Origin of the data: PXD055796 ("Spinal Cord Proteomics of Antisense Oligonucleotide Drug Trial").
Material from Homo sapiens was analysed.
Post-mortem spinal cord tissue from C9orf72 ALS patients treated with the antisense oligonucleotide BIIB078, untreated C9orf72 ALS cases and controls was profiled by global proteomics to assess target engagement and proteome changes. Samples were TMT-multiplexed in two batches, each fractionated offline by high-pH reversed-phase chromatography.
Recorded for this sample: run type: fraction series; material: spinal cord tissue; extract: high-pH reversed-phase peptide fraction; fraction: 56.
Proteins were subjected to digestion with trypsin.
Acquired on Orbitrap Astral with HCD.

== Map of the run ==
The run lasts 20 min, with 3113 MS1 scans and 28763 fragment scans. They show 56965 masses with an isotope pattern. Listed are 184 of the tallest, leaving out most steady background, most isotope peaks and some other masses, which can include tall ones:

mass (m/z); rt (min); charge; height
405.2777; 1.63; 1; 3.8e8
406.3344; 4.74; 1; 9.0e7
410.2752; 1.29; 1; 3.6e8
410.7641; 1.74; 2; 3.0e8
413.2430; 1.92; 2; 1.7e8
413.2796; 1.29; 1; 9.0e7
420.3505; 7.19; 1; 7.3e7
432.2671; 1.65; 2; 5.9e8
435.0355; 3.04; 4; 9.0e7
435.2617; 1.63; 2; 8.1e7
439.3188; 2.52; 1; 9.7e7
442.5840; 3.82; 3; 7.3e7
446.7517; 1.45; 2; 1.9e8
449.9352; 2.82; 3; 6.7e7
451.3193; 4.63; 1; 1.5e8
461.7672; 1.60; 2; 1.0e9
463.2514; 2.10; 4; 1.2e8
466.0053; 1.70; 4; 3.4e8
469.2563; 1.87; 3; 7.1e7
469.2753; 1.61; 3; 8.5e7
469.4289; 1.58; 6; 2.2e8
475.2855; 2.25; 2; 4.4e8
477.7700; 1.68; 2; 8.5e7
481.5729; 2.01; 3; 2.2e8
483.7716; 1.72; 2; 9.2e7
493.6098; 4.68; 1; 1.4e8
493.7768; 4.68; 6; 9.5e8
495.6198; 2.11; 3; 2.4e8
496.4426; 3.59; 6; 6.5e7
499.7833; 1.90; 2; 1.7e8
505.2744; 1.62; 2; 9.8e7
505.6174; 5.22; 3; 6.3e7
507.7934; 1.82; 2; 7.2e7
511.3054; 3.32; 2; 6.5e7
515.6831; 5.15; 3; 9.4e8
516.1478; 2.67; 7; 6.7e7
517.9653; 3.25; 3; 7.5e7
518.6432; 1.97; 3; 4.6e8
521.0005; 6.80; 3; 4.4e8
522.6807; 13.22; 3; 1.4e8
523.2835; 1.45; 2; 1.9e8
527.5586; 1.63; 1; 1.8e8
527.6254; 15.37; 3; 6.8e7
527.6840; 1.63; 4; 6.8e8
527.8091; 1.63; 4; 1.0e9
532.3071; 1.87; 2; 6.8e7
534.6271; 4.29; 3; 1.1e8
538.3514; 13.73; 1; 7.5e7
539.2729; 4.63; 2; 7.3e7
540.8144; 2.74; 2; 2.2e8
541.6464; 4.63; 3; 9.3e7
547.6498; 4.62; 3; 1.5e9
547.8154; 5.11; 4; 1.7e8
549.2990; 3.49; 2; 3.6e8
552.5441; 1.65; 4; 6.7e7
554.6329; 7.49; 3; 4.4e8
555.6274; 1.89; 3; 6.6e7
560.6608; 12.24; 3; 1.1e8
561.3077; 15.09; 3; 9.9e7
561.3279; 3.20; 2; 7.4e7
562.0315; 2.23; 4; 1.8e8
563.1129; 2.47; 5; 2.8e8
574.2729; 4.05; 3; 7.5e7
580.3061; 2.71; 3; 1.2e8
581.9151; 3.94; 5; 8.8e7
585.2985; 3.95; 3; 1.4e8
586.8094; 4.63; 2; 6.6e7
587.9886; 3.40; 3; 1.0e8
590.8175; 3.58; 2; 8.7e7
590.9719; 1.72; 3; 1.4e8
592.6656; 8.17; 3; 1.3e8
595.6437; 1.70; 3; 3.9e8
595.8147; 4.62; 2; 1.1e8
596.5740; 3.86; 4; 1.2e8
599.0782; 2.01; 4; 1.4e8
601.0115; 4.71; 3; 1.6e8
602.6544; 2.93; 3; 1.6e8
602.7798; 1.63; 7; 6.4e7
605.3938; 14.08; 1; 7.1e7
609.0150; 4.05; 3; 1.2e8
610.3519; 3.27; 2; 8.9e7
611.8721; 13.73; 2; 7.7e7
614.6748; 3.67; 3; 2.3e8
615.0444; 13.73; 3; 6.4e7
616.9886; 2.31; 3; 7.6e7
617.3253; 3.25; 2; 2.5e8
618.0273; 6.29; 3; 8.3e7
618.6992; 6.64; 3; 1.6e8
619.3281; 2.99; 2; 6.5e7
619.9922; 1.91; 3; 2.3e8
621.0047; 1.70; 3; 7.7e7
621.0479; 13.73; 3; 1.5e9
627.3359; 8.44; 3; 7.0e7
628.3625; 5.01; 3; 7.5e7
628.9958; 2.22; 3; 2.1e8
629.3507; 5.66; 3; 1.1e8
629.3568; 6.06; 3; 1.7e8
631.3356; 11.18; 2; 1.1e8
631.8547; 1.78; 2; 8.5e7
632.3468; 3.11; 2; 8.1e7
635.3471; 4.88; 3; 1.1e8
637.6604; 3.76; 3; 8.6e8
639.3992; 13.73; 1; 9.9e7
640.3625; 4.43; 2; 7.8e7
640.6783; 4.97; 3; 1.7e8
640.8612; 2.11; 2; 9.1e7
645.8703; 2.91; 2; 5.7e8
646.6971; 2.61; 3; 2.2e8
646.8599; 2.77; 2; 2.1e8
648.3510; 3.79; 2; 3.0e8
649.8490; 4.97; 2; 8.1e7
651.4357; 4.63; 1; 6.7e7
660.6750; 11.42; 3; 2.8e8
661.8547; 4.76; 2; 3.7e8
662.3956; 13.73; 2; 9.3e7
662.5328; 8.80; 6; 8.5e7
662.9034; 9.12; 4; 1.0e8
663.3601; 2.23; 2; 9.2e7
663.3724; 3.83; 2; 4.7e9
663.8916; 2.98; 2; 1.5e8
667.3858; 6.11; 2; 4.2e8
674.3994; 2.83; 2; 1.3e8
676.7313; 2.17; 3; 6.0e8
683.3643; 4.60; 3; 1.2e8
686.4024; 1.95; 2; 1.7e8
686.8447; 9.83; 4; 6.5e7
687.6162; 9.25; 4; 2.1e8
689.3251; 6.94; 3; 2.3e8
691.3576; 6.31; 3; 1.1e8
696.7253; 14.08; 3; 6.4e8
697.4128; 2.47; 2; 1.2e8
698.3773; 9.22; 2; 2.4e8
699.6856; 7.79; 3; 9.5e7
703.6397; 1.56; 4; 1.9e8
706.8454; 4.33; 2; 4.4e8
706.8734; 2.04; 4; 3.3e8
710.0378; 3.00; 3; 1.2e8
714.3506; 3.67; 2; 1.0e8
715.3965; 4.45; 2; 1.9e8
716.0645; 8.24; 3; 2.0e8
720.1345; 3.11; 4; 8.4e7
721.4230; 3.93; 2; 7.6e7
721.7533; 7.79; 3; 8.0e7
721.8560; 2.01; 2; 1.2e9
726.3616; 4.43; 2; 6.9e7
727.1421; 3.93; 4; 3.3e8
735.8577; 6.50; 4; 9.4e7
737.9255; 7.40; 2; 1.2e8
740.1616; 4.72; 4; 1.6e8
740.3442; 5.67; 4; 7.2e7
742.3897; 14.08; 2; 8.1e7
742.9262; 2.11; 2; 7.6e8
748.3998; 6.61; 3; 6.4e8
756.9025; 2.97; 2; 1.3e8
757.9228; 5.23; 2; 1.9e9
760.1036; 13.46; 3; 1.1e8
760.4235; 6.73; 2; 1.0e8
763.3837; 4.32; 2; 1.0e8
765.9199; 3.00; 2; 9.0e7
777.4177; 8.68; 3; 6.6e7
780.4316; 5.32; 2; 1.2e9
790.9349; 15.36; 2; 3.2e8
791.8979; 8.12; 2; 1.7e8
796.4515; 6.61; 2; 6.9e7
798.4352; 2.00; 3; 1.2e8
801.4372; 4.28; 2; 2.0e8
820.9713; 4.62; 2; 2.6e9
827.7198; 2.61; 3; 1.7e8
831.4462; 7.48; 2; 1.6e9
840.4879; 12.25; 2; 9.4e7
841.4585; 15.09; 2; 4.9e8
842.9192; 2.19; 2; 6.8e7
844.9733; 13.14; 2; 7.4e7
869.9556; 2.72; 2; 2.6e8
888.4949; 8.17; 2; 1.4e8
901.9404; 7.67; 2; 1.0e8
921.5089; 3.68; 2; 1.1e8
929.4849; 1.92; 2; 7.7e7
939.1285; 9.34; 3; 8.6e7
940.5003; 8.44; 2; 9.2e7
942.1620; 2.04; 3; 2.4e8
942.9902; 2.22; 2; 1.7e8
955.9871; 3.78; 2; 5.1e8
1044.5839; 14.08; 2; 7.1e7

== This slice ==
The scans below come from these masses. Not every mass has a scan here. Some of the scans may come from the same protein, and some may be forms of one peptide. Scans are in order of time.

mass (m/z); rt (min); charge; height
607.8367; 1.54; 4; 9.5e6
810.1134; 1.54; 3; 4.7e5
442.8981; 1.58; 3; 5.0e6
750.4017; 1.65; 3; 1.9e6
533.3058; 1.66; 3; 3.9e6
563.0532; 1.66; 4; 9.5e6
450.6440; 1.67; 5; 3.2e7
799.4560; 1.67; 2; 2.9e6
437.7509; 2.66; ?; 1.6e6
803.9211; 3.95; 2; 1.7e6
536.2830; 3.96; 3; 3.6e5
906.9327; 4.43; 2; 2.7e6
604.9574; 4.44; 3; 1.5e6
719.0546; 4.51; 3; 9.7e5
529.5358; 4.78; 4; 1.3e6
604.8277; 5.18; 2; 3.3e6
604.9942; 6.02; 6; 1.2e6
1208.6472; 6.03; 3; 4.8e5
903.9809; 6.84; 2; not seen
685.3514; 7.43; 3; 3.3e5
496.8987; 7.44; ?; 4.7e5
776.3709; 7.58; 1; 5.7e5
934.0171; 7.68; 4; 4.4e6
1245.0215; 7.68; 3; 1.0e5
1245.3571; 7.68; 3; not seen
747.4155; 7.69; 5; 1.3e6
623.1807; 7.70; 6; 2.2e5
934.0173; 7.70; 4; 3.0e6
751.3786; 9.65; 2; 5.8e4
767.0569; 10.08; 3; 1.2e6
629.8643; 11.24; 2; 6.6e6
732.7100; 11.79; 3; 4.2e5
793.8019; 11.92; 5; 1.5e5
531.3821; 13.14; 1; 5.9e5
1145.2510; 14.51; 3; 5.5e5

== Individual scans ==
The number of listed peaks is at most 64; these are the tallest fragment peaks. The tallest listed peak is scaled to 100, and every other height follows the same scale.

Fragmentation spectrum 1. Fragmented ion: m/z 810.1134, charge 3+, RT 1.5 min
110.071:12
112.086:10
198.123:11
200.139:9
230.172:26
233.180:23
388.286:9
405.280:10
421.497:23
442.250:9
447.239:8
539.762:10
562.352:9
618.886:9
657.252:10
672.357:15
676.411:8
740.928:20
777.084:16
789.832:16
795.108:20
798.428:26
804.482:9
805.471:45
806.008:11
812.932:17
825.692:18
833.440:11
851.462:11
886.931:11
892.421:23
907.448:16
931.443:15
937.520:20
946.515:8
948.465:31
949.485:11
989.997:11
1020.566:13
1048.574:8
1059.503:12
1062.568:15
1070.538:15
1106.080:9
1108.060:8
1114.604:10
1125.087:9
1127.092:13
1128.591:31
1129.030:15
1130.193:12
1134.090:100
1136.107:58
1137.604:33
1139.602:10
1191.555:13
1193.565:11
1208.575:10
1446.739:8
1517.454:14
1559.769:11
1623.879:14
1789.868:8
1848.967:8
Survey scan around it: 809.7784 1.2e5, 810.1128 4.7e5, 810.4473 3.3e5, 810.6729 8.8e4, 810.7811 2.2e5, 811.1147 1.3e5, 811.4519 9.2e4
Peak labels: [(805.471, "y4"), (676.411, "y6^2+"), (740.928, "y7^2+"), (833.440, "b4"), (948.465, "b5"), (1191.555, "b7"), (1848.967, "b10"), (562.352, "y2-H2O"), (931.443, "b5-NH3"), (1059.503, "b6-H2O"), (112.086, "immonium R-NH3")]
Candidate: (+304.21)-RNEEDENK(+304.21)PQEK(+304.21), 0.99
Protein: Uncharacterized protein KIAA0513 (KIAA0513, O60268)

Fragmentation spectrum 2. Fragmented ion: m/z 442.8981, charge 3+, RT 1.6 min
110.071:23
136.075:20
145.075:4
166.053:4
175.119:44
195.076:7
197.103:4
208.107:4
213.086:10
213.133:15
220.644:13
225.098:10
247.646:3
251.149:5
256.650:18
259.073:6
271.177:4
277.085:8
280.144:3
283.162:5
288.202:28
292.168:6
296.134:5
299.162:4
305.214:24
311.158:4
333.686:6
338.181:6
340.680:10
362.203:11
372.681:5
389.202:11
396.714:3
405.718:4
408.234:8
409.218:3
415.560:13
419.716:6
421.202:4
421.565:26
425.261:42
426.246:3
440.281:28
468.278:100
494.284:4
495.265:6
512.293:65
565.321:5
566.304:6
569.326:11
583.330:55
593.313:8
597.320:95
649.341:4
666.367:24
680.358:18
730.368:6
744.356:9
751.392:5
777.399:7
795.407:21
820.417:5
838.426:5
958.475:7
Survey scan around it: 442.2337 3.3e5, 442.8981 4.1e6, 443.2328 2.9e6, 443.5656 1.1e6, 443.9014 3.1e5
Peak labels: [(175.119, "y1"), (288.202, "y2"), (425.261, "y3"), (213.133, "y3^2+"), (512.293, "y4"), (256.650, "y4^2+"), (583.330, "y5"), (292.168, "y5^2+"), (730.368, "y6"), (468.278, "b1"), (597.320, "b2"), (744.356, "b3"), (271.177, "y2-NH3"), (408.234, "y3-NH3"), (494.284, "y4-H2O"), (495.265, "y4-NH3"), (247.646, "y4-H2O^2+"), (565.321, "y5-H2O"), (566.304, "y5-NH3"), (283.162, "y5-H2O^2+"), (666.367, "y6-CH4SO"), (795.407, "y7-CH4SO"), (421.202, "y7-H2O^2+"), (680.358, "b3-CH4SO"), (751.392, "b4-CH4SO"), (838.426, "b5-CH4SO"), (440.281, "a1"), (569.326, "a2"), (421.565, "precursor-CH4SO^3+"), (197.103, "internal SH-CO"), (225.098, "internal SH"), (251.149, "internal HL"), (259.073, "internal EM(+15.99)-H2O"), (277.085, "internal EM(+15.99)"), (296.134, "internal ASH"), (338.181, "internal SHL"), (409.218, "internal ASHL"), (110.071, "immonium H"), (136.075, "immonium Y"), (305.214, "tag ion")]
Candidate: (+304.21)-YEM(+15.99)ASHLR, 0.99
Protein: Profilin-1 (PFN1, P07737)

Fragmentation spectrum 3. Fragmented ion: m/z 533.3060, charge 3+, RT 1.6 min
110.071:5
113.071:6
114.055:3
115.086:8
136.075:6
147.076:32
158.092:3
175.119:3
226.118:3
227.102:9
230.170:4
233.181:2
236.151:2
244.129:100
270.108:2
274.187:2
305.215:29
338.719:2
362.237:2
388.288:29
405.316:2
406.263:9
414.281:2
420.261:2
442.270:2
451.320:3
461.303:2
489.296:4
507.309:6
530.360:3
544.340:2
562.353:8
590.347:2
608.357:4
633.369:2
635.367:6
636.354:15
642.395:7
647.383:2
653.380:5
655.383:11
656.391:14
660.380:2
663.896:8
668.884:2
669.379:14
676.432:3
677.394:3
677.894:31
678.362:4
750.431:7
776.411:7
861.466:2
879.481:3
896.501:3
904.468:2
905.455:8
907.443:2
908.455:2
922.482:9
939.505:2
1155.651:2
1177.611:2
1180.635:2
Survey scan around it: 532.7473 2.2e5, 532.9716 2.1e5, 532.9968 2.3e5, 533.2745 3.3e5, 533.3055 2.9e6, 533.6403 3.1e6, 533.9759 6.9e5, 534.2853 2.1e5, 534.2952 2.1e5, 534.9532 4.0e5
Peak labels: [(147.076, "y1"), (244.129, "y2"), (676.432, "y3"), (338.719, "y3^2+"), (406.263, "b1"), (507.309, "b2"), (636.354, "b3"), (922.482, "b5"), (677.894, "b6^2+"), (226.118, "y2-H2O"), (227.102, "y2-NH3"), (489.296, "b2-H2O"), (776.411, "b4-NH3"), (904.468, "b5-H2O"), (905.455, "b5-NH3"), (668.884, "b6-H2O^2+"), (669.379, "b6-NH3^2+"), (608.357, "a3"), (530.360, "internal K(+304.21)P"), (544.340, "internal EK(+304.21)-H2O"), (562.353, "internal EK(+304.21)"), (305.215, "tag ion")]
Candidate: (+304.21)-TTER(+0.98)EK(+304.21)PQ, 0.90
Protein: NAD-dependent protein deacetylase sirtuin-2 (SIRT2, Q8IXJ6)

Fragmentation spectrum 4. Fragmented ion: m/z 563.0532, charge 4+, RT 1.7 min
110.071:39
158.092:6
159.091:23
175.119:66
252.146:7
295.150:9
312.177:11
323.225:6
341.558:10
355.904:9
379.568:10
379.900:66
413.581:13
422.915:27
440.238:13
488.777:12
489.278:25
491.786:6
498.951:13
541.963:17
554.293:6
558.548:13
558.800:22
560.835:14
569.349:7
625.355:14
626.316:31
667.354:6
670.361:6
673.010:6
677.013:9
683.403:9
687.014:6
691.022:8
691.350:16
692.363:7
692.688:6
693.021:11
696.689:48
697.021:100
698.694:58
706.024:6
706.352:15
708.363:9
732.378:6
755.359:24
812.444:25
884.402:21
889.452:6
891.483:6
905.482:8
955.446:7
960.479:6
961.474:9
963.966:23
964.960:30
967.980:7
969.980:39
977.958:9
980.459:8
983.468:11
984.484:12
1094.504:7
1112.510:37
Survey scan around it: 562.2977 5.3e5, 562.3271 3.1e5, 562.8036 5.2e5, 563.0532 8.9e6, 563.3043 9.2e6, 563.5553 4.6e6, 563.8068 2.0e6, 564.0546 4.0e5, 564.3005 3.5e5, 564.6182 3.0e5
Peak labels: [(175.119, "y1"), (312.177, "y2"), (440.238, "y3"), (626.316, "y4"), (755.359, "y5"), (884.402, "y6"), (983.468, "y7"), (1112.510, "y8"), (341.558, "b3^3+"), (569.349, "b4^2+"), (379.900, "b4^3+"), (422.915, "b5^3+"), (683.403, "b6^2+"), (498.951, "b7^3+"), (812.444, "b8^2+"), (541.963, "b8^3+"), (905.482, "b9^2+"), (692.363, "b11^3+"), (158.092, "y1-NH3"), (295.150, "y2-NH3"), (1094.504, "y8-H2O"), (560.835, "b4-NH3^2+"), (625.355, "b5-NH3^2+"), (558.548, "precursor-H2O^4+"), (558.800, "precursor-NH3^4+"), (110.071, "immonium H"), (159.091, "immonium W")]
Candidate: (+304.21)-RK(+304.21)EDEVEEWQHR, 0.99
Protein: Ezrin (EZR, P15311)

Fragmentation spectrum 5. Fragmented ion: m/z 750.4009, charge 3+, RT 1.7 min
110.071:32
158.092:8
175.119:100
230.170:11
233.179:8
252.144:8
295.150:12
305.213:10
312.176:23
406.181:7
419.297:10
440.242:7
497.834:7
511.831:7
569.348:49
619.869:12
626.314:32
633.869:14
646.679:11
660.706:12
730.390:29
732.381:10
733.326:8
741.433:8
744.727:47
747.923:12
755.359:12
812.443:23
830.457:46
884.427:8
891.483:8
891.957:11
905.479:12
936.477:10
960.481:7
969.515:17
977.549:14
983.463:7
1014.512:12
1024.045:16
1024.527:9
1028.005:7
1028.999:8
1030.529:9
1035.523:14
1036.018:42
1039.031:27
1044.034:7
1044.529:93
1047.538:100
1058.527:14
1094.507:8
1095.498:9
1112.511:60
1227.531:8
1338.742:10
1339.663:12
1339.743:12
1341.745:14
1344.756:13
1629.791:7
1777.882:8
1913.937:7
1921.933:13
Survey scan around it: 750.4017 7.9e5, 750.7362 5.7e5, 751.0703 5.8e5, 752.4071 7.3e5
Same neutral mass as scan 4, at another charge and at about the same time. Recurring here: scan 4's b9^2+, y1, y2, y3, y4, y5, y7 and y8.
Peak labels: [(175.119, "y1"), (312.176, "y2"), (440.242, "y3"), (626.314, "y4"), (755.359, "y5"), (983.463, "y7"), (1112.511, "y8"), (1227.531, "y9"), (511.831, "b3^2+"), (569.348, "b4^2+"), (633.869, "b5^2+"), (747.923, "b7^2+"), (812.443, "b8^2+"), (905.479, "b9^2+"), (969.515, "b10^2+"), (158.092, "y1-NH3"), (295.150, "y2-NH3"), (1094.507, "y8-H2O"), (1095.498, "y8-NH3"), (744.727, "precursor-NH3^3+"), (110.071, "immonium H"), (305.213, "tag ion")]
Candidate: (+304.21)-RK(+304.21)EDEVEEWQHR, 0.99
Protein: Ezrin (EZR, P15311)

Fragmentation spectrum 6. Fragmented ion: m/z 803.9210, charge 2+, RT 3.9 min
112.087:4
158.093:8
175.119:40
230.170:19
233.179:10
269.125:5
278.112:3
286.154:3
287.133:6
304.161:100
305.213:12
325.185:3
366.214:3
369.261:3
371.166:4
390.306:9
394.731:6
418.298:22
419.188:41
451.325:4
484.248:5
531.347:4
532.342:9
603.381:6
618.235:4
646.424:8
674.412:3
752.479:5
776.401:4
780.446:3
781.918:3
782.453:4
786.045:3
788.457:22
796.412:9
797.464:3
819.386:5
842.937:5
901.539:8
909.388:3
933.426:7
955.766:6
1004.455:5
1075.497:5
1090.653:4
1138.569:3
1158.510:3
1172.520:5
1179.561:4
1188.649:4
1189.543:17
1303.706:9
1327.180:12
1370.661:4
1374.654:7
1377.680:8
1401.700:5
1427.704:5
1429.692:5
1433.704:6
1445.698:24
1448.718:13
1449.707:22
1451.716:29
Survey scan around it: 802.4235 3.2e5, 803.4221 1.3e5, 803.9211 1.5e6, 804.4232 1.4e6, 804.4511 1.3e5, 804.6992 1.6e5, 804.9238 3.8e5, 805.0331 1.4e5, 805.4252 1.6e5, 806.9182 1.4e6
Peak labels: [(175.119, "y1"), (304.161, "y2"), (419.188, "y3"), (819.386, "y7"), (933.426, "y8"), (1004.455, "y9"), (1075.497, "y10"), (1189.543, "y11"), (418.298, "b1"), (532.342, "b2"), (603.381, "b3"), (674.412, "b4"), (788.457, "b5"), (901.539, "b6"), (1188.649, "b9"), (158.093, "y1-NH3"), (286.154, "y2-H2O"), (287.133, "y2-NH3"), (618.235, "y5-NH3"), (1172.520, "y11-NH3"), (390.306, "a1"), (646.424, "a4"), (371.166, "internal NAAN"), (112.087, "immonium R-NH3"), (305.213, "tag ion")]
Candidate: (+304.21)-INAANIATDDER, 0.99
Protein: Sodium/potassium-transporting ATPase subunit beta-2 (ATP1B2, P14415)

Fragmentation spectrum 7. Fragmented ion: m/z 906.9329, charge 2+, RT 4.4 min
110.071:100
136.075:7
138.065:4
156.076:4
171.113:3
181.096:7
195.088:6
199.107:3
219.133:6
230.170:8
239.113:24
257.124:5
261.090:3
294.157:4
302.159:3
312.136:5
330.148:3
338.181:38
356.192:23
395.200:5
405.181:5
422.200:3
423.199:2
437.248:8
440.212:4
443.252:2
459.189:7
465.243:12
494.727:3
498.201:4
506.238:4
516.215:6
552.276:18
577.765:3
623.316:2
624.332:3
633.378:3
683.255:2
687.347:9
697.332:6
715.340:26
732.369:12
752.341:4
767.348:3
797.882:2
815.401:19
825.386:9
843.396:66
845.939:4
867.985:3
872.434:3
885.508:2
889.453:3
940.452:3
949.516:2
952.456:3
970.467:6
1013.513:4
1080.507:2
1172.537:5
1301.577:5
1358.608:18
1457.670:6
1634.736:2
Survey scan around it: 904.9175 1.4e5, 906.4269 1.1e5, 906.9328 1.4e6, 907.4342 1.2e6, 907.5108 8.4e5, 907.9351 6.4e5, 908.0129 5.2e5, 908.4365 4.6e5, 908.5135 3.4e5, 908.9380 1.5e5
Peak labels: [(219.133, "y2"), (356.192, "y3"), (970.467, "y9"), (465.243, "b1"), (552.276, "b2"), (715.340, "b3"), (843.396, "b4"), (940.452, "b5"), (1172.537, "b7"), (1301.577, "b8"), (1358.608, "b9"), (1457.670, "b10"), (338.181, "y3-H2O"), (623.316, "y6-H2O"), (952.456, "y9-H2O"), (1080.507, "y10-H2O"), (697.332, "b3-H2O"), (825.386, "b4-H2O"), (437.248, "a1"), (687.347, "a3"), (815.401, "a4"), (171.113, "internal PT-CO"), (181.096, "internal PT-H2O"), (199.107, "internal PT"), (239.113, "internal HT"), (261.090, "internal ME"), (294.157, "internal GVH"), (312.136, "internal PTM-H2O"), (330.148, "internal PTM"), (395.200, "internal GVHT"), (423.199, "internal EGVH"), (459.189, "internal PTME"), (516.215, "internal PTMEG"), (110.071, "immonium H"), (136.075, "immonium Y")]
Candidate: (+304.21)-C(+57.02)SYQPTMEGVHTV, 0.99
Protein: Filamin-A (FLNA, P21333)

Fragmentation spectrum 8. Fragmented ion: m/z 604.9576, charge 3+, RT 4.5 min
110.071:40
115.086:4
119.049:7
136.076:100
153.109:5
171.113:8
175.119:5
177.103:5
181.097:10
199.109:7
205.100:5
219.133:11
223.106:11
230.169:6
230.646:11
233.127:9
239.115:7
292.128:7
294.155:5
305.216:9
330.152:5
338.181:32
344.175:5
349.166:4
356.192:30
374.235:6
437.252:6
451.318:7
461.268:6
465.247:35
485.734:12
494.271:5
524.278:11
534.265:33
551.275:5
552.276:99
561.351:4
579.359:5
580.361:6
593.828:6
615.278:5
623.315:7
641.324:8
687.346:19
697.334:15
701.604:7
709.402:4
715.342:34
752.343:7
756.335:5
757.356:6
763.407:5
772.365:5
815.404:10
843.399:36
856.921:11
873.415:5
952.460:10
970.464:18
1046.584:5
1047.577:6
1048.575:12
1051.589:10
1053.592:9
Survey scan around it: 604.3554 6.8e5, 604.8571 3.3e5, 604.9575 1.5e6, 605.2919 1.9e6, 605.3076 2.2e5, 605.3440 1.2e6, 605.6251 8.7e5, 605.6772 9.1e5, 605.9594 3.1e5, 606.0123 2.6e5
Same neutral mass as scan 7, in a different charge state and at about the same time. The peaks in common include scan 7's b1, b2, b3, b4, y2, y3 and y9.
Peak labels: [(219.133, "y2"), (356.192, "y3"), (641.324, "y6"), (772.365, "y7"), (873.415, "y8"), (970.464, "y9"), (485.734, "y9^2+"), (465.247, "b1"), (552.276, "b2"), (715.342, "b3"), (843.399, "b4"), (338.181, "y3-H2O"), (494.271, "y5-H2O"), (623.315, "y6-H2O"), (952.460, "y9-H2O"), (534.265, "b2-H2O"), (697.334, "b3-H2O"), (437.252, "a1"), (524.278, "a2"), (687.346, "a3"), (815.404, "a4"), (171.113, "internal PT-CO"), (181.097, "internal PT-H2O"), (199.109, "internal PT"), (239.115, "internal HT"), (292.128, "internal YQ"), (294.155, "internal GVH"), (615.278, "internal PTMEGV"), (110.071, "immonium H"), (136.076, "immonium Y"), (305.216, "tag ion")]
Candidate: (+304.21)-C(+57.02)SYQPTMEGVHTV, 0.99
Protein: Filamin-A (FLNA, P21333)

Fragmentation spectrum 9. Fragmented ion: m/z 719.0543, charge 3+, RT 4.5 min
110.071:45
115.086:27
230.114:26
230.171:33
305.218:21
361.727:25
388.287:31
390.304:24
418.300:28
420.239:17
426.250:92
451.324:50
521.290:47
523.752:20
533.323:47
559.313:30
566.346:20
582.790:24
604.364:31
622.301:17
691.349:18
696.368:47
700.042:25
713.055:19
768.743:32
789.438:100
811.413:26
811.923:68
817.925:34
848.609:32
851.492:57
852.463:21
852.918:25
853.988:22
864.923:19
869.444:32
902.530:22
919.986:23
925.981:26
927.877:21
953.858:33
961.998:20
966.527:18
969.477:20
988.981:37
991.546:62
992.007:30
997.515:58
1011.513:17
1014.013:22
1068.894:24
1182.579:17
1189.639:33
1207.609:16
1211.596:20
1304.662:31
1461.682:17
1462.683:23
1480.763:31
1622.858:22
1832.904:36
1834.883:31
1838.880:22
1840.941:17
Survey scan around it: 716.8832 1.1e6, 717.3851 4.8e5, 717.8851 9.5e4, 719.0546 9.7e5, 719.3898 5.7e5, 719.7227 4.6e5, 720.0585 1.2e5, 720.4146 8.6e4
Peak labels: [(451.324, "y1"), (566.346, "y2"), (361.727, "y3^2+"), (851.492, "y4"), (426.250, "y4^2+"), (966.527, "y5"), (1182.579, "y7"), (1480.763, "y10"), (1622.858, "y12"), (811.923, "y12^2+"), (869.444, "y13^2+"), (418.300, "b1"), (533.323, "b2"), (604.364, "b3"), (789.438, "b5"), (902.530, "b6"), (1189.639, "b9"), (1304.662, "b10"), (852.918, "b13^2+"), (582.790, "y7-H2O^2+"), (390.304, "a1"), (713.055, "precursor-H2O^3+")]
Candidate: (+304.21)-IN(+0.98)AANIATDDERDK(+304.21), 0.99
Protein: Sodium/potassium-transporting ATPase subunit beta-2 (ATP1B2, P14415)

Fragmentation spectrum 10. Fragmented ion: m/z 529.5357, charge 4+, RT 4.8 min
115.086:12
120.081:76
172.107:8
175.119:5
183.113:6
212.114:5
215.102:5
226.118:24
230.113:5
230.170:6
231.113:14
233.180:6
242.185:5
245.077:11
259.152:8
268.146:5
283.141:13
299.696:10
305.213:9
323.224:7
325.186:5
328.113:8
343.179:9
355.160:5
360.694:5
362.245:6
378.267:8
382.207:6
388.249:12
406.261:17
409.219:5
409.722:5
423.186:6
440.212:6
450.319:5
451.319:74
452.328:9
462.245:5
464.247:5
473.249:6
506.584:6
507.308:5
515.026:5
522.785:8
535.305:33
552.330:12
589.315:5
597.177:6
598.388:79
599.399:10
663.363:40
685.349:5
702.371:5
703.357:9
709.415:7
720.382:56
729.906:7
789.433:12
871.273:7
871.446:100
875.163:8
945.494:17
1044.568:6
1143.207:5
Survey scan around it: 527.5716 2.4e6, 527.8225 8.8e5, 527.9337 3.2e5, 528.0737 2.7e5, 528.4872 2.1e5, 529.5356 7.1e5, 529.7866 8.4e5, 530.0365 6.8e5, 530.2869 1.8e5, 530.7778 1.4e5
Peak labels: [(451.319, "y1"), (598.388, "y2"), (299.696, "y2^2+"), (406.261, "b1"), (535.305, "b2"), (663.363, "b3"), (720.382, "b4"), (945.494, "b6"), (1044.568, "b7"), (709.415, "y3-NH3"), (702.371, "b4-H2O"), (703.357, "b4-NH3"), (378.267, "a1"), (507.308, "a2"), (215.102, "internal VD"), (226.118, "internal PQ"), (230.113, "internal TQ"), (245.077, "internal DE"), (283.141, "internal QGP"), (325.186, "internal PQV"), (382.207, "internal GPQV"), (440.212, "internal PQVD"), (120.081, "immonium F"), (305.213, "tag ion")]
Candidate: (+304.21)-TEQGPQVDETQFK(+304.21), 0.99
Protein: Aldehyde dehydrogenase, mitochondrial (ALDH2, P05091)

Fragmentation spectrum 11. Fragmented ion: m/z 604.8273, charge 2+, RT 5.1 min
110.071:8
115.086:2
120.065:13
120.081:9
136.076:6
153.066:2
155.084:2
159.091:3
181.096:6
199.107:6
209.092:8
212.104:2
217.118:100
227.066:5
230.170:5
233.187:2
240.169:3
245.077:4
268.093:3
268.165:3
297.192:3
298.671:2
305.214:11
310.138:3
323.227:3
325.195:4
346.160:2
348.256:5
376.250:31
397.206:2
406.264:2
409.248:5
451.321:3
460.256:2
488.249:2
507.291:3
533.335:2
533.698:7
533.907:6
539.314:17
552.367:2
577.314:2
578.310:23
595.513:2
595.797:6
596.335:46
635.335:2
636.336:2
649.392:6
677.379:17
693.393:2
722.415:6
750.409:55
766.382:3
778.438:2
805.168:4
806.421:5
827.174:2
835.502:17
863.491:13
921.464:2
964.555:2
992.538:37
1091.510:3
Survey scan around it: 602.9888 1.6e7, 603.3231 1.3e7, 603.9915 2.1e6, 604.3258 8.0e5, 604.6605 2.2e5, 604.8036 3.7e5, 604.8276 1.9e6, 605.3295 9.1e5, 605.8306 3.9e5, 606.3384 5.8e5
Peak labels: [(120.065, "y1"), (217.118, "y2"), (346.160, "y3"), (376.250, "b1"), (539.314, "b2"), (596.335, "b3"), (693.393, "b4"), (750.409, "b5"), (863.491, "b6"), (992.538, "b7"), (199.107, "y2-H2O"), (348.256, "a1"), (722.415, "a5"), (835.502, "a6"), (212.104, "internal GPG"), (268.165, "internal PGI"), (397.206, "internal PGIE"), (136.076, "immonium Y"), (305.214, "tag ion")]
Candidate: (+304.21)-AYGPGIEPT, 0.99
Protein: Filamin-A (FLNA, P21333)

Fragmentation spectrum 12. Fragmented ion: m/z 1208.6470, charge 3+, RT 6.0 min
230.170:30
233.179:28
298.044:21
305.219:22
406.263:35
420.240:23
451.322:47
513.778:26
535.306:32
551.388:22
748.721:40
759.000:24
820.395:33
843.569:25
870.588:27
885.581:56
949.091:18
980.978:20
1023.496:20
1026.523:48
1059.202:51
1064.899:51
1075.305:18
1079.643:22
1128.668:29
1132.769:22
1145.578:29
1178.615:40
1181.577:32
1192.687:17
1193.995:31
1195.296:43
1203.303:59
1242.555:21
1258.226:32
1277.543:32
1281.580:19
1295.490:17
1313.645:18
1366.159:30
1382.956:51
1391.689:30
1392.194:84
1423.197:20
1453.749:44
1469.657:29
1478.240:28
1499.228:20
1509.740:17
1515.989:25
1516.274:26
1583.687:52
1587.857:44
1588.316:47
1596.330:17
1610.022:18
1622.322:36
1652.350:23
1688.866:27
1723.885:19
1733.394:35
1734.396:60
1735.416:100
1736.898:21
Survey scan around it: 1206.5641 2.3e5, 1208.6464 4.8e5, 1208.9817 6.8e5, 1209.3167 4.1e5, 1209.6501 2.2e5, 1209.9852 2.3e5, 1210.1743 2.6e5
Peak labels: [(451.322, "y1"), (843.569, "y5"), (949.091, "y12^2+"), (820.395, "b4"), (1469.657, "b9"), (406.263, "a1"), (535.306, "a2")]
Candidate: (+304.21)-EEQEYEEEVEEEPRPAAK(+304.21)PPVVK(+304.21), 0.60; something else, 0.40
Protein: a variant or close relative of Band 4.1-like protein 2 (EPB41L2, O43491), if the peptide is right

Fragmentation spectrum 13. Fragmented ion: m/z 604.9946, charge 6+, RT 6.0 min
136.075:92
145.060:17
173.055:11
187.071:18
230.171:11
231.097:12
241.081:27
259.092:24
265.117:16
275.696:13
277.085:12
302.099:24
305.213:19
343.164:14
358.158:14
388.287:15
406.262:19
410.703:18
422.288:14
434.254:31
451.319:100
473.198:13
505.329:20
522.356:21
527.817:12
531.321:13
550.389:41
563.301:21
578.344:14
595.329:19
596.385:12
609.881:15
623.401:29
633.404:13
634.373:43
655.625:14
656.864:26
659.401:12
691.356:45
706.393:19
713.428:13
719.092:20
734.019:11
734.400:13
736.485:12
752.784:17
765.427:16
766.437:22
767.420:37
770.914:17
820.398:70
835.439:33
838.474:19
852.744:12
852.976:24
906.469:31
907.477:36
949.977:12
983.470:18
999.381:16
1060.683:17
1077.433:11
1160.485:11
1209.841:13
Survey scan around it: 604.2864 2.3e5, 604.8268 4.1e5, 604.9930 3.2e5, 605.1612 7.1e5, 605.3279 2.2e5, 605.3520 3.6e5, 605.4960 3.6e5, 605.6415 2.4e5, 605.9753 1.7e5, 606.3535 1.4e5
Peak labels: [(451.319, "y1"), (550.389, "y2"), (275.696, "y2^2+"), (422.288, "y5^2+"), (719.092, "y14^3+"), (434.254, "b1"), (563.301, "b2"), (691.356, "b3"), (820.398, "b4"), (983.470, "b5"), (406.262, "a1"), (358.158, "internal EEV"), (136.075, "immonium Y"), (305.213, "tag ion")]
Candidate: (+304.21)-EEQEYEEEVEEEPRPAAK(+304.21)PPVVK(+304.21) at M+1, 0.90
Protein: a variant or close relative of Band 4.1-like protein 2 (EPB41L2, O43491)

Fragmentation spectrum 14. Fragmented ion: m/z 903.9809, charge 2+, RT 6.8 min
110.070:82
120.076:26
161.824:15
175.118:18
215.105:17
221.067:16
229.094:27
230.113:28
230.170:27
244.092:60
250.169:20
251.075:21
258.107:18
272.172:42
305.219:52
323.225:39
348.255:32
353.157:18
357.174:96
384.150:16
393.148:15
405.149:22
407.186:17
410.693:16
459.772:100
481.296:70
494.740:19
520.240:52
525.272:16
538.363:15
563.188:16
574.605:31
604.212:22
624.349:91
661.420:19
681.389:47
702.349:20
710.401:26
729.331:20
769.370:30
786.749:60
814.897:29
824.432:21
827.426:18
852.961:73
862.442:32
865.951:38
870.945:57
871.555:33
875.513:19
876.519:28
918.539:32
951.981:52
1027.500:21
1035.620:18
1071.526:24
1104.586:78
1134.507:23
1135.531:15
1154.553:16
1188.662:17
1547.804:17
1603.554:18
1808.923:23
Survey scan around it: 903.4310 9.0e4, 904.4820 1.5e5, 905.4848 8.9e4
Peak labels: [(244.092, "b2"), (357.174, "b3"), (520.240, "b4")]
Candidate: (+42.01)-SNIYIQEPPTNGK(+304.21), 0.90
Protein: Spliceosome-associated protein CWC27 homolog (CWC27, Q6UX04)

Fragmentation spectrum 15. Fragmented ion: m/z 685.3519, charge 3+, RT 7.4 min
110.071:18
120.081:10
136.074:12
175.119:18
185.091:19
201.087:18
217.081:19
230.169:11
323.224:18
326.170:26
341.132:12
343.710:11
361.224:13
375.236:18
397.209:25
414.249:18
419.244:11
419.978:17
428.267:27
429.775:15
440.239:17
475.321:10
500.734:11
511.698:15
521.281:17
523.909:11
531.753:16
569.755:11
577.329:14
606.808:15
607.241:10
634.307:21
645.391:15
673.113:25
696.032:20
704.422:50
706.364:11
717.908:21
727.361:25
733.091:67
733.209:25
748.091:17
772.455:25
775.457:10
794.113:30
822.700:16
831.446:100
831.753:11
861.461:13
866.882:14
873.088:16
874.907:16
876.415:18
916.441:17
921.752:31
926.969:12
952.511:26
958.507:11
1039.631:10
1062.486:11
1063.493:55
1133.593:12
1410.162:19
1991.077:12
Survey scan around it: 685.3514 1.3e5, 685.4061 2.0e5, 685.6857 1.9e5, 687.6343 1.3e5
Peak labels: [(175.119, "y1"), (375.236, "y3"), (1062.486, "y9"), (531.753, "y9^2+"), (475.321, "b2"), (645.391, "b4-H2O"), (861.461, "b6-H2O")]
Candidate: (+304.21)-LGTSESLPC(+57.02)TAEELSR, 0.90
Protein: Serine/threonine-protein kinase D2 (PRKD2, Q9BZL6)

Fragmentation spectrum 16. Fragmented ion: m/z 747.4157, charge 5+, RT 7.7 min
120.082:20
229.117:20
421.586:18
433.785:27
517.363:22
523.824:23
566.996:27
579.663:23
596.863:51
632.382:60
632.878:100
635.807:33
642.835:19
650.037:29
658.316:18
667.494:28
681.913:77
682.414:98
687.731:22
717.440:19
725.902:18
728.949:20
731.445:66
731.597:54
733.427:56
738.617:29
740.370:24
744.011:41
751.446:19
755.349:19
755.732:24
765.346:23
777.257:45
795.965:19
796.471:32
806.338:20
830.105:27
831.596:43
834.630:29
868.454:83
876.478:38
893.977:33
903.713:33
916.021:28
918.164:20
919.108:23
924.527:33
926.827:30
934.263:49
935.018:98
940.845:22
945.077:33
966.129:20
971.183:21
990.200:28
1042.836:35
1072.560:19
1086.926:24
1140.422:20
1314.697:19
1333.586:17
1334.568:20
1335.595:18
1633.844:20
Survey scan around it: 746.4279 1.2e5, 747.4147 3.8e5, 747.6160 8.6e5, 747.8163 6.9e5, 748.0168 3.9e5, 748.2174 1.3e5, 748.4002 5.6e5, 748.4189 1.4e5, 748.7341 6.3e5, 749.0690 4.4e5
Peak labels: [(658.316, "y5"), (868.454, "y7"), (893.977, "y12^2+"), (433.785, "b2^2+"), (596.863, "b5^2+"), (632.382, "b6^2+"), (681.913, "b7^2+"), (731.445, "b8^2+"), (795.965, "b9^2+"), (924.527, "b11^2+"), (935.018, "y13-NH3^2+"), (523.824, "b4-H2O^2+"), (916.021, "b11-NH3^2+"), (744.011, "precursor-NH3^5+"), (682.414, "b7^2+ iso1"), (796.471, "b9^2+ iso1")]
Candidate: (+304.21)-K(+304.21)EPTQAVVEEQVLDK(+304.21)EEPLPEEQR, 0.90
Protein: Band 4.1-like protein 2 (EPB41L2, O43491)

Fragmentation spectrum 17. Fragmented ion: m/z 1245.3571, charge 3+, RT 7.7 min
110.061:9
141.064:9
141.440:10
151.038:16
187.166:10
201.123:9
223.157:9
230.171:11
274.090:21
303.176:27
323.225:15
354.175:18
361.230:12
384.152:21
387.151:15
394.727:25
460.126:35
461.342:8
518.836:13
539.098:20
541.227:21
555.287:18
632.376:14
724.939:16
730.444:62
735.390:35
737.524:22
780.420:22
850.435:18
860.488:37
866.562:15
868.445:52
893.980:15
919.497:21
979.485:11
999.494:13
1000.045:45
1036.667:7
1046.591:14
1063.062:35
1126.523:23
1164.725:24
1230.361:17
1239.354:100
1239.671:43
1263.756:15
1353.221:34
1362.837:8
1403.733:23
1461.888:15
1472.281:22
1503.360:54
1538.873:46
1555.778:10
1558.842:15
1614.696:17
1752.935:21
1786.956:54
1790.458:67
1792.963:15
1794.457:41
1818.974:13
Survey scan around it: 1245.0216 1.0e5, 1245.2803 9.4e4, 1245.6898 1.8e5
Peak labels: [(303.176, "y2"), (868.445, "y7"), (1126.523, "y9"), (1558.842, "y10"), (1786.956, "y12"), (893.980, "y12^2+"), (737.524, "b1"), (866.562, "b2"), (1263.756, "b6"), (632.376, "b6^2+"), (1362.837, "b7"), (1461.888, "b8"), (860.488, "b10^2+"), (850.435, "y7-H2O"), (979.485, "y8-H2O"), (1063.062, "y15-H2O^2+"), (1239.354, "precursor-NH3^3+"), (387.151, "internal EEQ")]
Candidate: (+304.21)-K(+304.21)EPTQAVVEEQVLDK(+304.21)EEPLPEEQR at M+1, 0.90
Protein: Band 4.1-like protein 2 (EPB41L2, O43491)

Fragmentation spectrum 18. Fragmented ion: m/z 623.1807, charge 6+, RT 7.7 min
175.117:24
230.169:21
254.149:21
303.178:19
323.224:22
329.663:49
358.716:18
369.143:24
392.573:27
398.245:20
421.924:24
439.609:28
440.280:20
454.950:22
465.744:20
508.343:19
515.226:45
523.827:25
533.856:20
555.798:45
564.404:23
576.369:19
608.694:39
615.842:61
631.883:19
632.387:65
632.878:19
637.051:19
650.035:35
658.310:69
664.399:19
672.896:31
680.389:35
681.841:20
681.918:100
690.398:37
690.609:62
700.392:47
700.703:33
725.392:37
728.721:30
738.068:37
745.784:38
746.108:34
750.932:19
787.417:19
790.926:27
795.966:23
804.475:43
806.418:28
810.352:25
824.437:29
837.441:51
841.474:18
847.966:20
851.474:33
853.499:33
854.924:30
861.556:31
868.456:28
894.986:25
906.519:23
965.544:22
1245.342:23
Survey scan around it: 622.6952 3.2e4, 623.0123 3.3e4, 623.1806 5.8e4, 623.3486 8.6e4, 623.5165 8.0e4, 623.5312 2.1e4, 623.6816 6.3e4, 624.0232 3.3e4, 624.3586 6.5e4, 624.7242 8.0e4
Peak labels: [(175.117, "y1"), (303.178, "y2"), (658.310, "y5"), (329.663, "y5^2+"), (868.456, "y7"), (837.441, "y11^2+"), (632.387, "b6^2+"), (681.918, "b7^2+"), (795.966, "b9^2+"), (523.827, "b4-H2O^2+"), (851.474, "b10-H2O^2+"), (965.544, "b12-NH3^2+")]
Candidate: (+304.21)-K(+304.21)EPTQAVVEEQVLDK(+304.21)EEPLPEEQR at M+1, 0.90
Protein: Band 4.1-like protein 2 (EPB41L2, O43491)

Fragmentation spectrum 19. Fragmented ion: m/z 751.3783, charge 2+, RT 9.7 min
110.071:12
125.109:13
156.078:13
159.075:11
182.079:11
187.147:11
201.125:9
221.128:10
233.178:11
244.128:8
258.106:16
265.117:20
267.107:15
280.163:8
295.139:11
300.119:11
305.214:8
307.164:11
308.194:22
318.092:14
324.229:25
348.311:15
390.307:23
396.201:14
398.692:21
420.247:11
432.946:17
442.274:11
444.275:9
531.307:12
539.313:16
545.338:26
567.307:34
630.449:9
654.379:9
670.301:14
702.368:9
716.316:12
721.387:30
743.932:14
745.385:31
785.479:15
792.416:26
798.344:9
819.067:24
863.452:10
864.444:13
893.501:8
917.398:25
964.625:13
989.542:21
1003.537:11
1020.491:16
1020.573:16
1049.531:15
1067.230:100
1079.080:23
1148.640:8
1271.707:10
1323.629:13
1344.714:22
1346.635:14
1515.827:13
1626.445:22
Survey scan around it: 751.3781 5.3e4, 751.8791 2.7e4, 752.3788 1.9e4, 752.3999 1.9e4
Peak labels: [(182.079, "y1"), (420.247, "b1"), (567.307, "b2"), (721.387, "b4"), (792.416, "b5"), (863.452, "b6"), (1049.531, "b8"), (539.313, "a2"), (305.214, "tag ion")]
Candidate: (+304.21)-DFPGAAGEISAY, 0.85; something else, 0.15
Protein: Band 4.1-like protein 2 (EPB41L2, O43491)

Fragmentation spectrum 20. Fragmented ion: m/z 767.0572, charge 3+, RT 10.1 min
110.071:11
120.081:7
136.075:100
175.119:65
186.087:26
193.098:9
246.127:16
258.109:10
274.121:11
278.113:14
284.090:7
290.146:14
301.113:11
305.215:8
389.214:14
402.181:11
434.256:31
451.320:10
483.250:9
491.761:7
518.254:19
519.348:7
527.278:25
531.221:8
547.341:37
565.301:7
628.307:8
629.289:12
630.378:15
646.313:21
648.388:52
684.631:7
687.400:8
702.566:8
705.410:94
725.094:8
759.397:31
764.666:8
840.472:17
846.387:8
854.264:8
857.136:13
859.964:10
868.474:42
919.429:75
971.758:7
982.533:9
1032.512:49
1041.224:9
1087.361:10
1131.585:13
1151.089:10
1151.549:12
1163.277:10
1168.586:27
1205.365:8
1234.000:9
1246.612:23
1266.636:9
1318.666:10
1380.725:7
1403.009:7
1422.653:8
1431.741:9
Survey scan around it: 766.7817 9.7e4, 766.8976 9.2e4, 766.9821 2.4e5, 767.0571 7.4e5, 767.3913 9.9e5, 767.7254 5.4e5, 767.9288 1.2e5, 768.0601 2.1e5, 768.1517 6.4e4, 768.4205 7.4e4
Peak labels: [(175.119, "y1"), (290.146, "y2"), (389.214, "y3"), (518.254, "y4"), (646.313, "y5"), (759.397, "y6"), (919.429, "y7"), (1032.512, "y8"), (1131.585, "y9"), (1246.612, "y10"), (434.256, "b1"), (547.341, "b2"), (648.388, "b3"), (705.410, "b4"), (868.474, "b5"), (1168.586, "b8"), (1380.725, "b10"), (628.307, "y5-H2O"), (629.289, "y5-NH3"), (630.378, "b3-H2O"), (687.400, "b4-H2O"), (1151.549, "b8-NH3"), (519.348, "a2"), (840.472, "a5"), (186.087, "internal NA"), (246.127, "internal IC(+57.02)-CO"), (258.109, "internal QE"), (274.121, "internal IC(+57.02)"), (278.113, "internal YN"), (301.113, "internal NAD"), (402.181, "internal C(+57.02)LQ"), (531.221, "internal C(+57.02)LQE"), (136.075, "immonium Y"), (305.215, "tag ion")]
Candidate: (+304.21)-ELTGYNADVIC(+57.02)LQEVDR, 0.99
Protein: 2',5'-phosphodiesterase 12 (PDE12, Q6L8Q7)

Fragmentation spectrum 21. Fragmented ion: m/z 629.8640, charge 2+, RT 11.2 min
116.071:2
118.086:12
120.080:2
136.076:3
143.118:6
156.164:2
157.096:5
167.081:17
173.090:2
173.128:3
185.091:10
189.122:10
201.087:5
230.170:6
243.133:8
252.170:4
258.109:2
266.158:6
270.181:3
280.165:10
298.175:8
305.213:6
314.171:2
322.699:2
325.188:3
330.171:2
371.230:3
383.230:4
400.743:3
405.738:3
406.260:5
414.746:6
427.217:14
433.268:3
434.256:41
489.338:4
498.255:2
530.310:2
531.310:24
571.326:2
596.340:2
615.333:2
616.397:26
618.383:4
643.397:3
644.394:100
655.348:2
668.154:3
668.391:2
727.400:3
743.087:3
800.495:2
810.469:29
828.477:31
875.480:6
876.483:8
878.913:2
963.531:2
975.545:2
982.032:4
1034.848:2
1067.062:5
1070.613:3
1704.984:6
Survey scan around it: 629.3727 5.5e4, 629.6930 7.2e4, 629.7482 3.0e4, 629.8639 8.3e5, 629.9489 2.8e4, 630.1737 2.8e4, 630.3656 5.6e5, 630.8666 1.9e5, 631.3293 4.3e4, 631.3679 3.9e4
Peak labels: [(118.086, "y1"), (189.122, "y2"), (615.333, "y6"), (434.256, "b1"), (531.310, "b2"), (644.394, "b3"), (828.477, "b5"), (1070.613, "b7"), (810.469, "b5-H2O"), (406.260, "a1"), (616.397, "a3"), (157.096, "internal PS-CO"), (167.081, "internal PS-H2O"), (173.090, "internal EA-CO"), (185.091, "internal PS"), (201.087, "internal EA"), (243.133, "internal LE"), (280.165, "internal LPS-H2O"), (298.175, "internal LPS"), (314.171, "internal LEA"), (427.217, "internal PSLE"), (498.255, "internal PSLEA"), (305.213, "tag ion")]
Candidate: (+304.21)-EPLPSLEAV, 0.99
Protein: Syntaxin-binding protein 1 (STXBP1, P61764)

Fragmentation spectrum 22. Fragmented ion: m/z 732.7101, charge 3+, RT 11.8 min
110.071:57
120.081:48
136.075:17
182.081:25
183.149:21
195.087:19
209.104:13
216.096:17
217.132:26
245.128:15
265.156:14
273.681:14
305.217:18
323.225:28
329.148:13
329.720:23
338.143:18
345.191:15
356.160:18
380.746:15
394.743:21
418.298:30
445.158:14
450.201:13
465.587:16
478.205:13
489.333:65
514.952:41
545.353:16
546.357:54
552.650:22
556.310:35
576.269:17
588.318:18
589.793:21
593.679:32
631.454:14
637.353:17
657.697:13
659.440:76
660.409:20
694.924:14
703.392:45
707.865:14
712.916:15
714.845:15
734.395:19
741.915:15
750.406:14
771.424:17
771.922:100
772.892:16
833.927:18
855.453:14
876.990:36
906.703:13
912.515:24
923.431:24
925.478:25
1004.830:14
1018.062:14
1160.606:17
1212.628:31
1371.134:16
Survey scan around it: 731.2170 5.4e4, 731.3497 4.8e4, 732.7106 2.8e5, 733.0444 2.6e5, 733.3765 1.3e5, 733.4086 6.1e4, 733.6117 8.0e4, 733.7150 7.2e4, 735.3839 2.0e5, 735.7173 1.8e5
Peak labels: [(182.081, "y1"), (329.148, "y2"), (923.431, "y8"), (576.269, "y10^2+"), (418.298, "b1"), (489.333, "b2"), (546.357, "b3"), (659.440, "b4"), (1160.606, "b8"), (855.453, "b13^2+"), (925.478, "b15-H2O^2+"), (338.143, "internal EAH"), (110.071, "immonium H"), (120.081, "immonium F"), (136.075, "immonium Y")]
Candidate: (+304.21)-IAGLEQEDLVEAHGTFY, 0.99
Protein: NAD-dependent protein deacetylase sirtuin-2 (SIRT2, Q8IXJ6)

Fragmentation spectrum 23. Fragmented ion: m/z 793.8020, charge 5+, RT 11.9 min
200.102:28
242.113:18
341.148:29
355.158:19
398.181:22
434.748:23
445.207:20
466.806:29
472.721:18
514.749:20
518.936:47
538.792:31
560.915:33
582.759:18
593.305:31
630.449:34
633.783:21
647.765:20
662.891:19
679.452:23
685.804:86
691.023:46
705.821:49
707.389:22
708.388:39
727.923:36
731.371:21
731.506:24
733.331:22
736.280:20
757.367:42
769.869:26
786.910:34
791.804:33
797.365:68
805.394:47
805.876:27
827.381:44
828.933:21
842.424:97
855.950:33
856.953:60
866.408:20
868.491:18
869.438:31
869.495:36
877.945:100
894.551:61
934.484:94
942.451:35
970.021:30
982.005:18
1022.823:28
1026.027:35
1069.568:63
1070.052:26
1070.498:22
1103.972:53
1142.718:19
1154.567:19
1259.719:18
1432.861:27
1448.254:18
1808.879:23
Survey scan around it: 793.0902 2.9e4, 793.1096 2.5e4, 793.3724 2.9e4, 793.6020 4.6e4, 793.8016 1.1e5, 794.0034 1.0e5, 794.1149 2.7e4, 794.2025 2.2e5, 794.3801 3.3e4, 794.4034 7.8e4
Peak labels: [(593.305, "y5"), (805.394, "y7"), (942.451, "y8"), (1070.498, "y9"), (630.449, "b3"), (731.506, "b4"), (842.424, "b13^2+"), (877.945, "b14^2+"), (934.484, "b15^2+"), (970.021, "b16^2+"), (1070.052, "b18^2+"), (769.869, "y13-NH3^2+"), (869.438, "b14-NH3^2+"), (1026.027, "b17-NH3^2+")]
Candidate: (+304.21)-IVITGDGDIDHDQALAQ(+0.98)AIREAREQHPDMSVTR at M+2, 0.40; (+304.21)-IVITGDGDIDHDQALAQAIREAREQHPDMSVTR at M+3, 0.30; (+304.21)-IVITGDGDIDHDQALAQAIREAREQ(+0.98)HPDMSVTR at M+2, 0.15; something else, 0.15
The extra dalton could be deamidation or an isotope peak.
Protein: Band 4.1-like protein 2 (EPB41L2, O43491)

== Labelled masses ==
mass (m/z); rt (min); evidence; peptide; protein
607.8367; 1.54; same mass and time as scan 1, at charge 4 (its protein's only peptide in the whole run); (+304.21)-RNEEDENK(+304.21)PQEK(+304.21); KIAA0513 (rests on one peptide)
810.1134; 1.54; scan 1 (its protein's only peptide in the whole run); (+304.21)-RNEEDENK(+304.21)PQEK(+304.21); KIAA0513 (rests on one peptide)
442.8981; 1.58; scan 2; (+304.21)-YEM(+15.99)ASHLR; PFN1
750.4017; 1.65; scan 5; (+304.21)-RK(+304.21)EDEVEEWQHR; EZR
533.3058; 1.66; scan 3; (+304.21)-TTER(+0.98)EK(+304.21)PQ; SIRT2
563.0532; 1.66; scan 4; (+304.21)-RK(+304.21)EDEVEEWQHR; EZR
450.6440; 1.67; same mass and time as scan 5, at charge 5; (+304.21)-RK(+304.21)EDEVEEWQHR; EZR
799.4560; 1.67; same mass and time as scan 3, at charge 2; (+304.21)-TTER(+0.98)EK(+304.21)PQ; SIRT2
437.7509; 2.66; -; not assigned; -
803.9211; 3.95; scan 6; (+304.21)-INAANIATDDER; ATP1B2
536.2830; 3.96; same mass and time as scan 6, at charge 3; (+304.21)-INAANIATDDER; ATP1B2
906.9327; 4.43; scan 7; (+304.21)-C(+57.02)SYQPTMEGVHTV; FLNA
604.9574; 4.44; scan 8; (+304.21)-C(+57.02)SYQPTMEGVHTV; FLNA
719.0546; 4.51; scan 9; (+304.21)-IN(+0.98)AANIATDDERDK(+304.21); ATP1B2
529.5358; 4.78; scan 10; (+304.21)-TEQGPQVDETQFK(+304.21); ALDH2
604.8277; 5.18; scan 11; (+304.21)-AYGPGIEPT; FLNA
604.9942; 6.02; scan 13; (+304.21)-EEQEYEEEVEEEPRPAAK(+304.21)PPVVK(+304.21) at M+1; a variant or close relative of EPB41L2
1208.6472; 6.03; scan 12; (+304.21)-EEQEYEEEVEEEPRPAAK(+304.21)PPVVK(+304.21) (uncertain); a variant or close relative of EPB41L2, if the peptide is right
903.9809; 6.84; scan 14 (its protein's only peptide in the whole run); (+42.01)-SNIYIQEPPTNGK(+304.21); CWC27 (rests on one peptide)
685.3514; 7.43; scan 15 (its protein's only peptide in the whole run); (+304.21)-LGTSESLPC(+57.02)TAEELSR; PRKD2 (rests on one peptide)
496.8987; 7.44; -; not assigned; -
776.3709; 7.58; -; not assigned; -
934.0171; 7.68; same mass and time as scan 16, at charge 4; (+304.21)-K(+304.21)EPTQAVVEEQVLDK(+304.21)EEPLPEEQR; EPB41L2
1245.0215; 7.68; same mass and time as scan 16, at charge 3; (+304.21)-K(+304.21)EPTQAVVEEQVLDK(+304.21)EEPLPEEQR; EPB41L2
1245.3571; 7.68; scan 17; (+304.21)-K(+304.21)EPTQAVVEEQVLDK(+304.21)EEPLPEEQR at M+1; EPB41L2
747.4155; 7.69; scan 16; (+304.21)-K(+304.21)EPTQAVVEEQVLDK(+304.21)EEPLPEEQR; EPB41L2
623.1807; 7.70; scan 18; (+304.21)-K(+304.21)EPTQAVVEEQVLDK(+304.21)EEPLPEEQR at M+1; EPB41L2
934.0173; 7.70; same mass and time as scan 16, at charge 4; (+304.21)-K(+304.21)EPTQAVVEEQVLDK(+304.21)EEPLPEEQR; EPB41L2
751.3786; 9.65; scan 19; (+304.21)-DFPGAAGEISAY; EPB41L2
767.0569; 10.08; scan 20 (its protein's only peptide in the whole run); (+304.21)-ELTGYNADVIC(+57.02)LQEVDR; PDE12 (rests on one peptide)
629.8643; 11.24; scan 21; (+304.21)-EPLPSLEAV; STXBP1
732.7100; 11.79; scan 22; (+304.21)-IAGLEQEDLVEAHGTFY; SIRT2
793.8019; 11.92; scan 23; (+304.21)-IVITGDGDIDHDQALAQ(+0.98)AIREAREQHPDMSVTR at M+2 (uncertain); EPB41L2
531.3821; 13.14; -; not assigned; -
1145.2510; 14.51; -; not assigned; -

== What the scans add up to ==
- Scans 3 and 22: 2 peptides of NAD-dependent protein deacetylase sirtuin-2 (SIRT2, Q8IXJ6). These scans cover residues 175-191 and 382-389 of its 389 residues.
- Scans 6 and 9: 2 peptides of Sodium/potassium-transporting ATPase subunit beta-2 (ATP1B2, P14415). These scans cover residues 263-276 of its 290 residues.
- Scans 7, 8 and 11: 2 peptides of Filamin-A (FLNA, P21333). These scans cover residues 286-294 and 444-456 of its 2647 residues.
- Scans 13, 16, 17, 18, 19 and 23: 4 peptides of Band 4.1-like protein 2 (EPB41L2, O43491) or of its close relatives. Scan 12 may belong here too.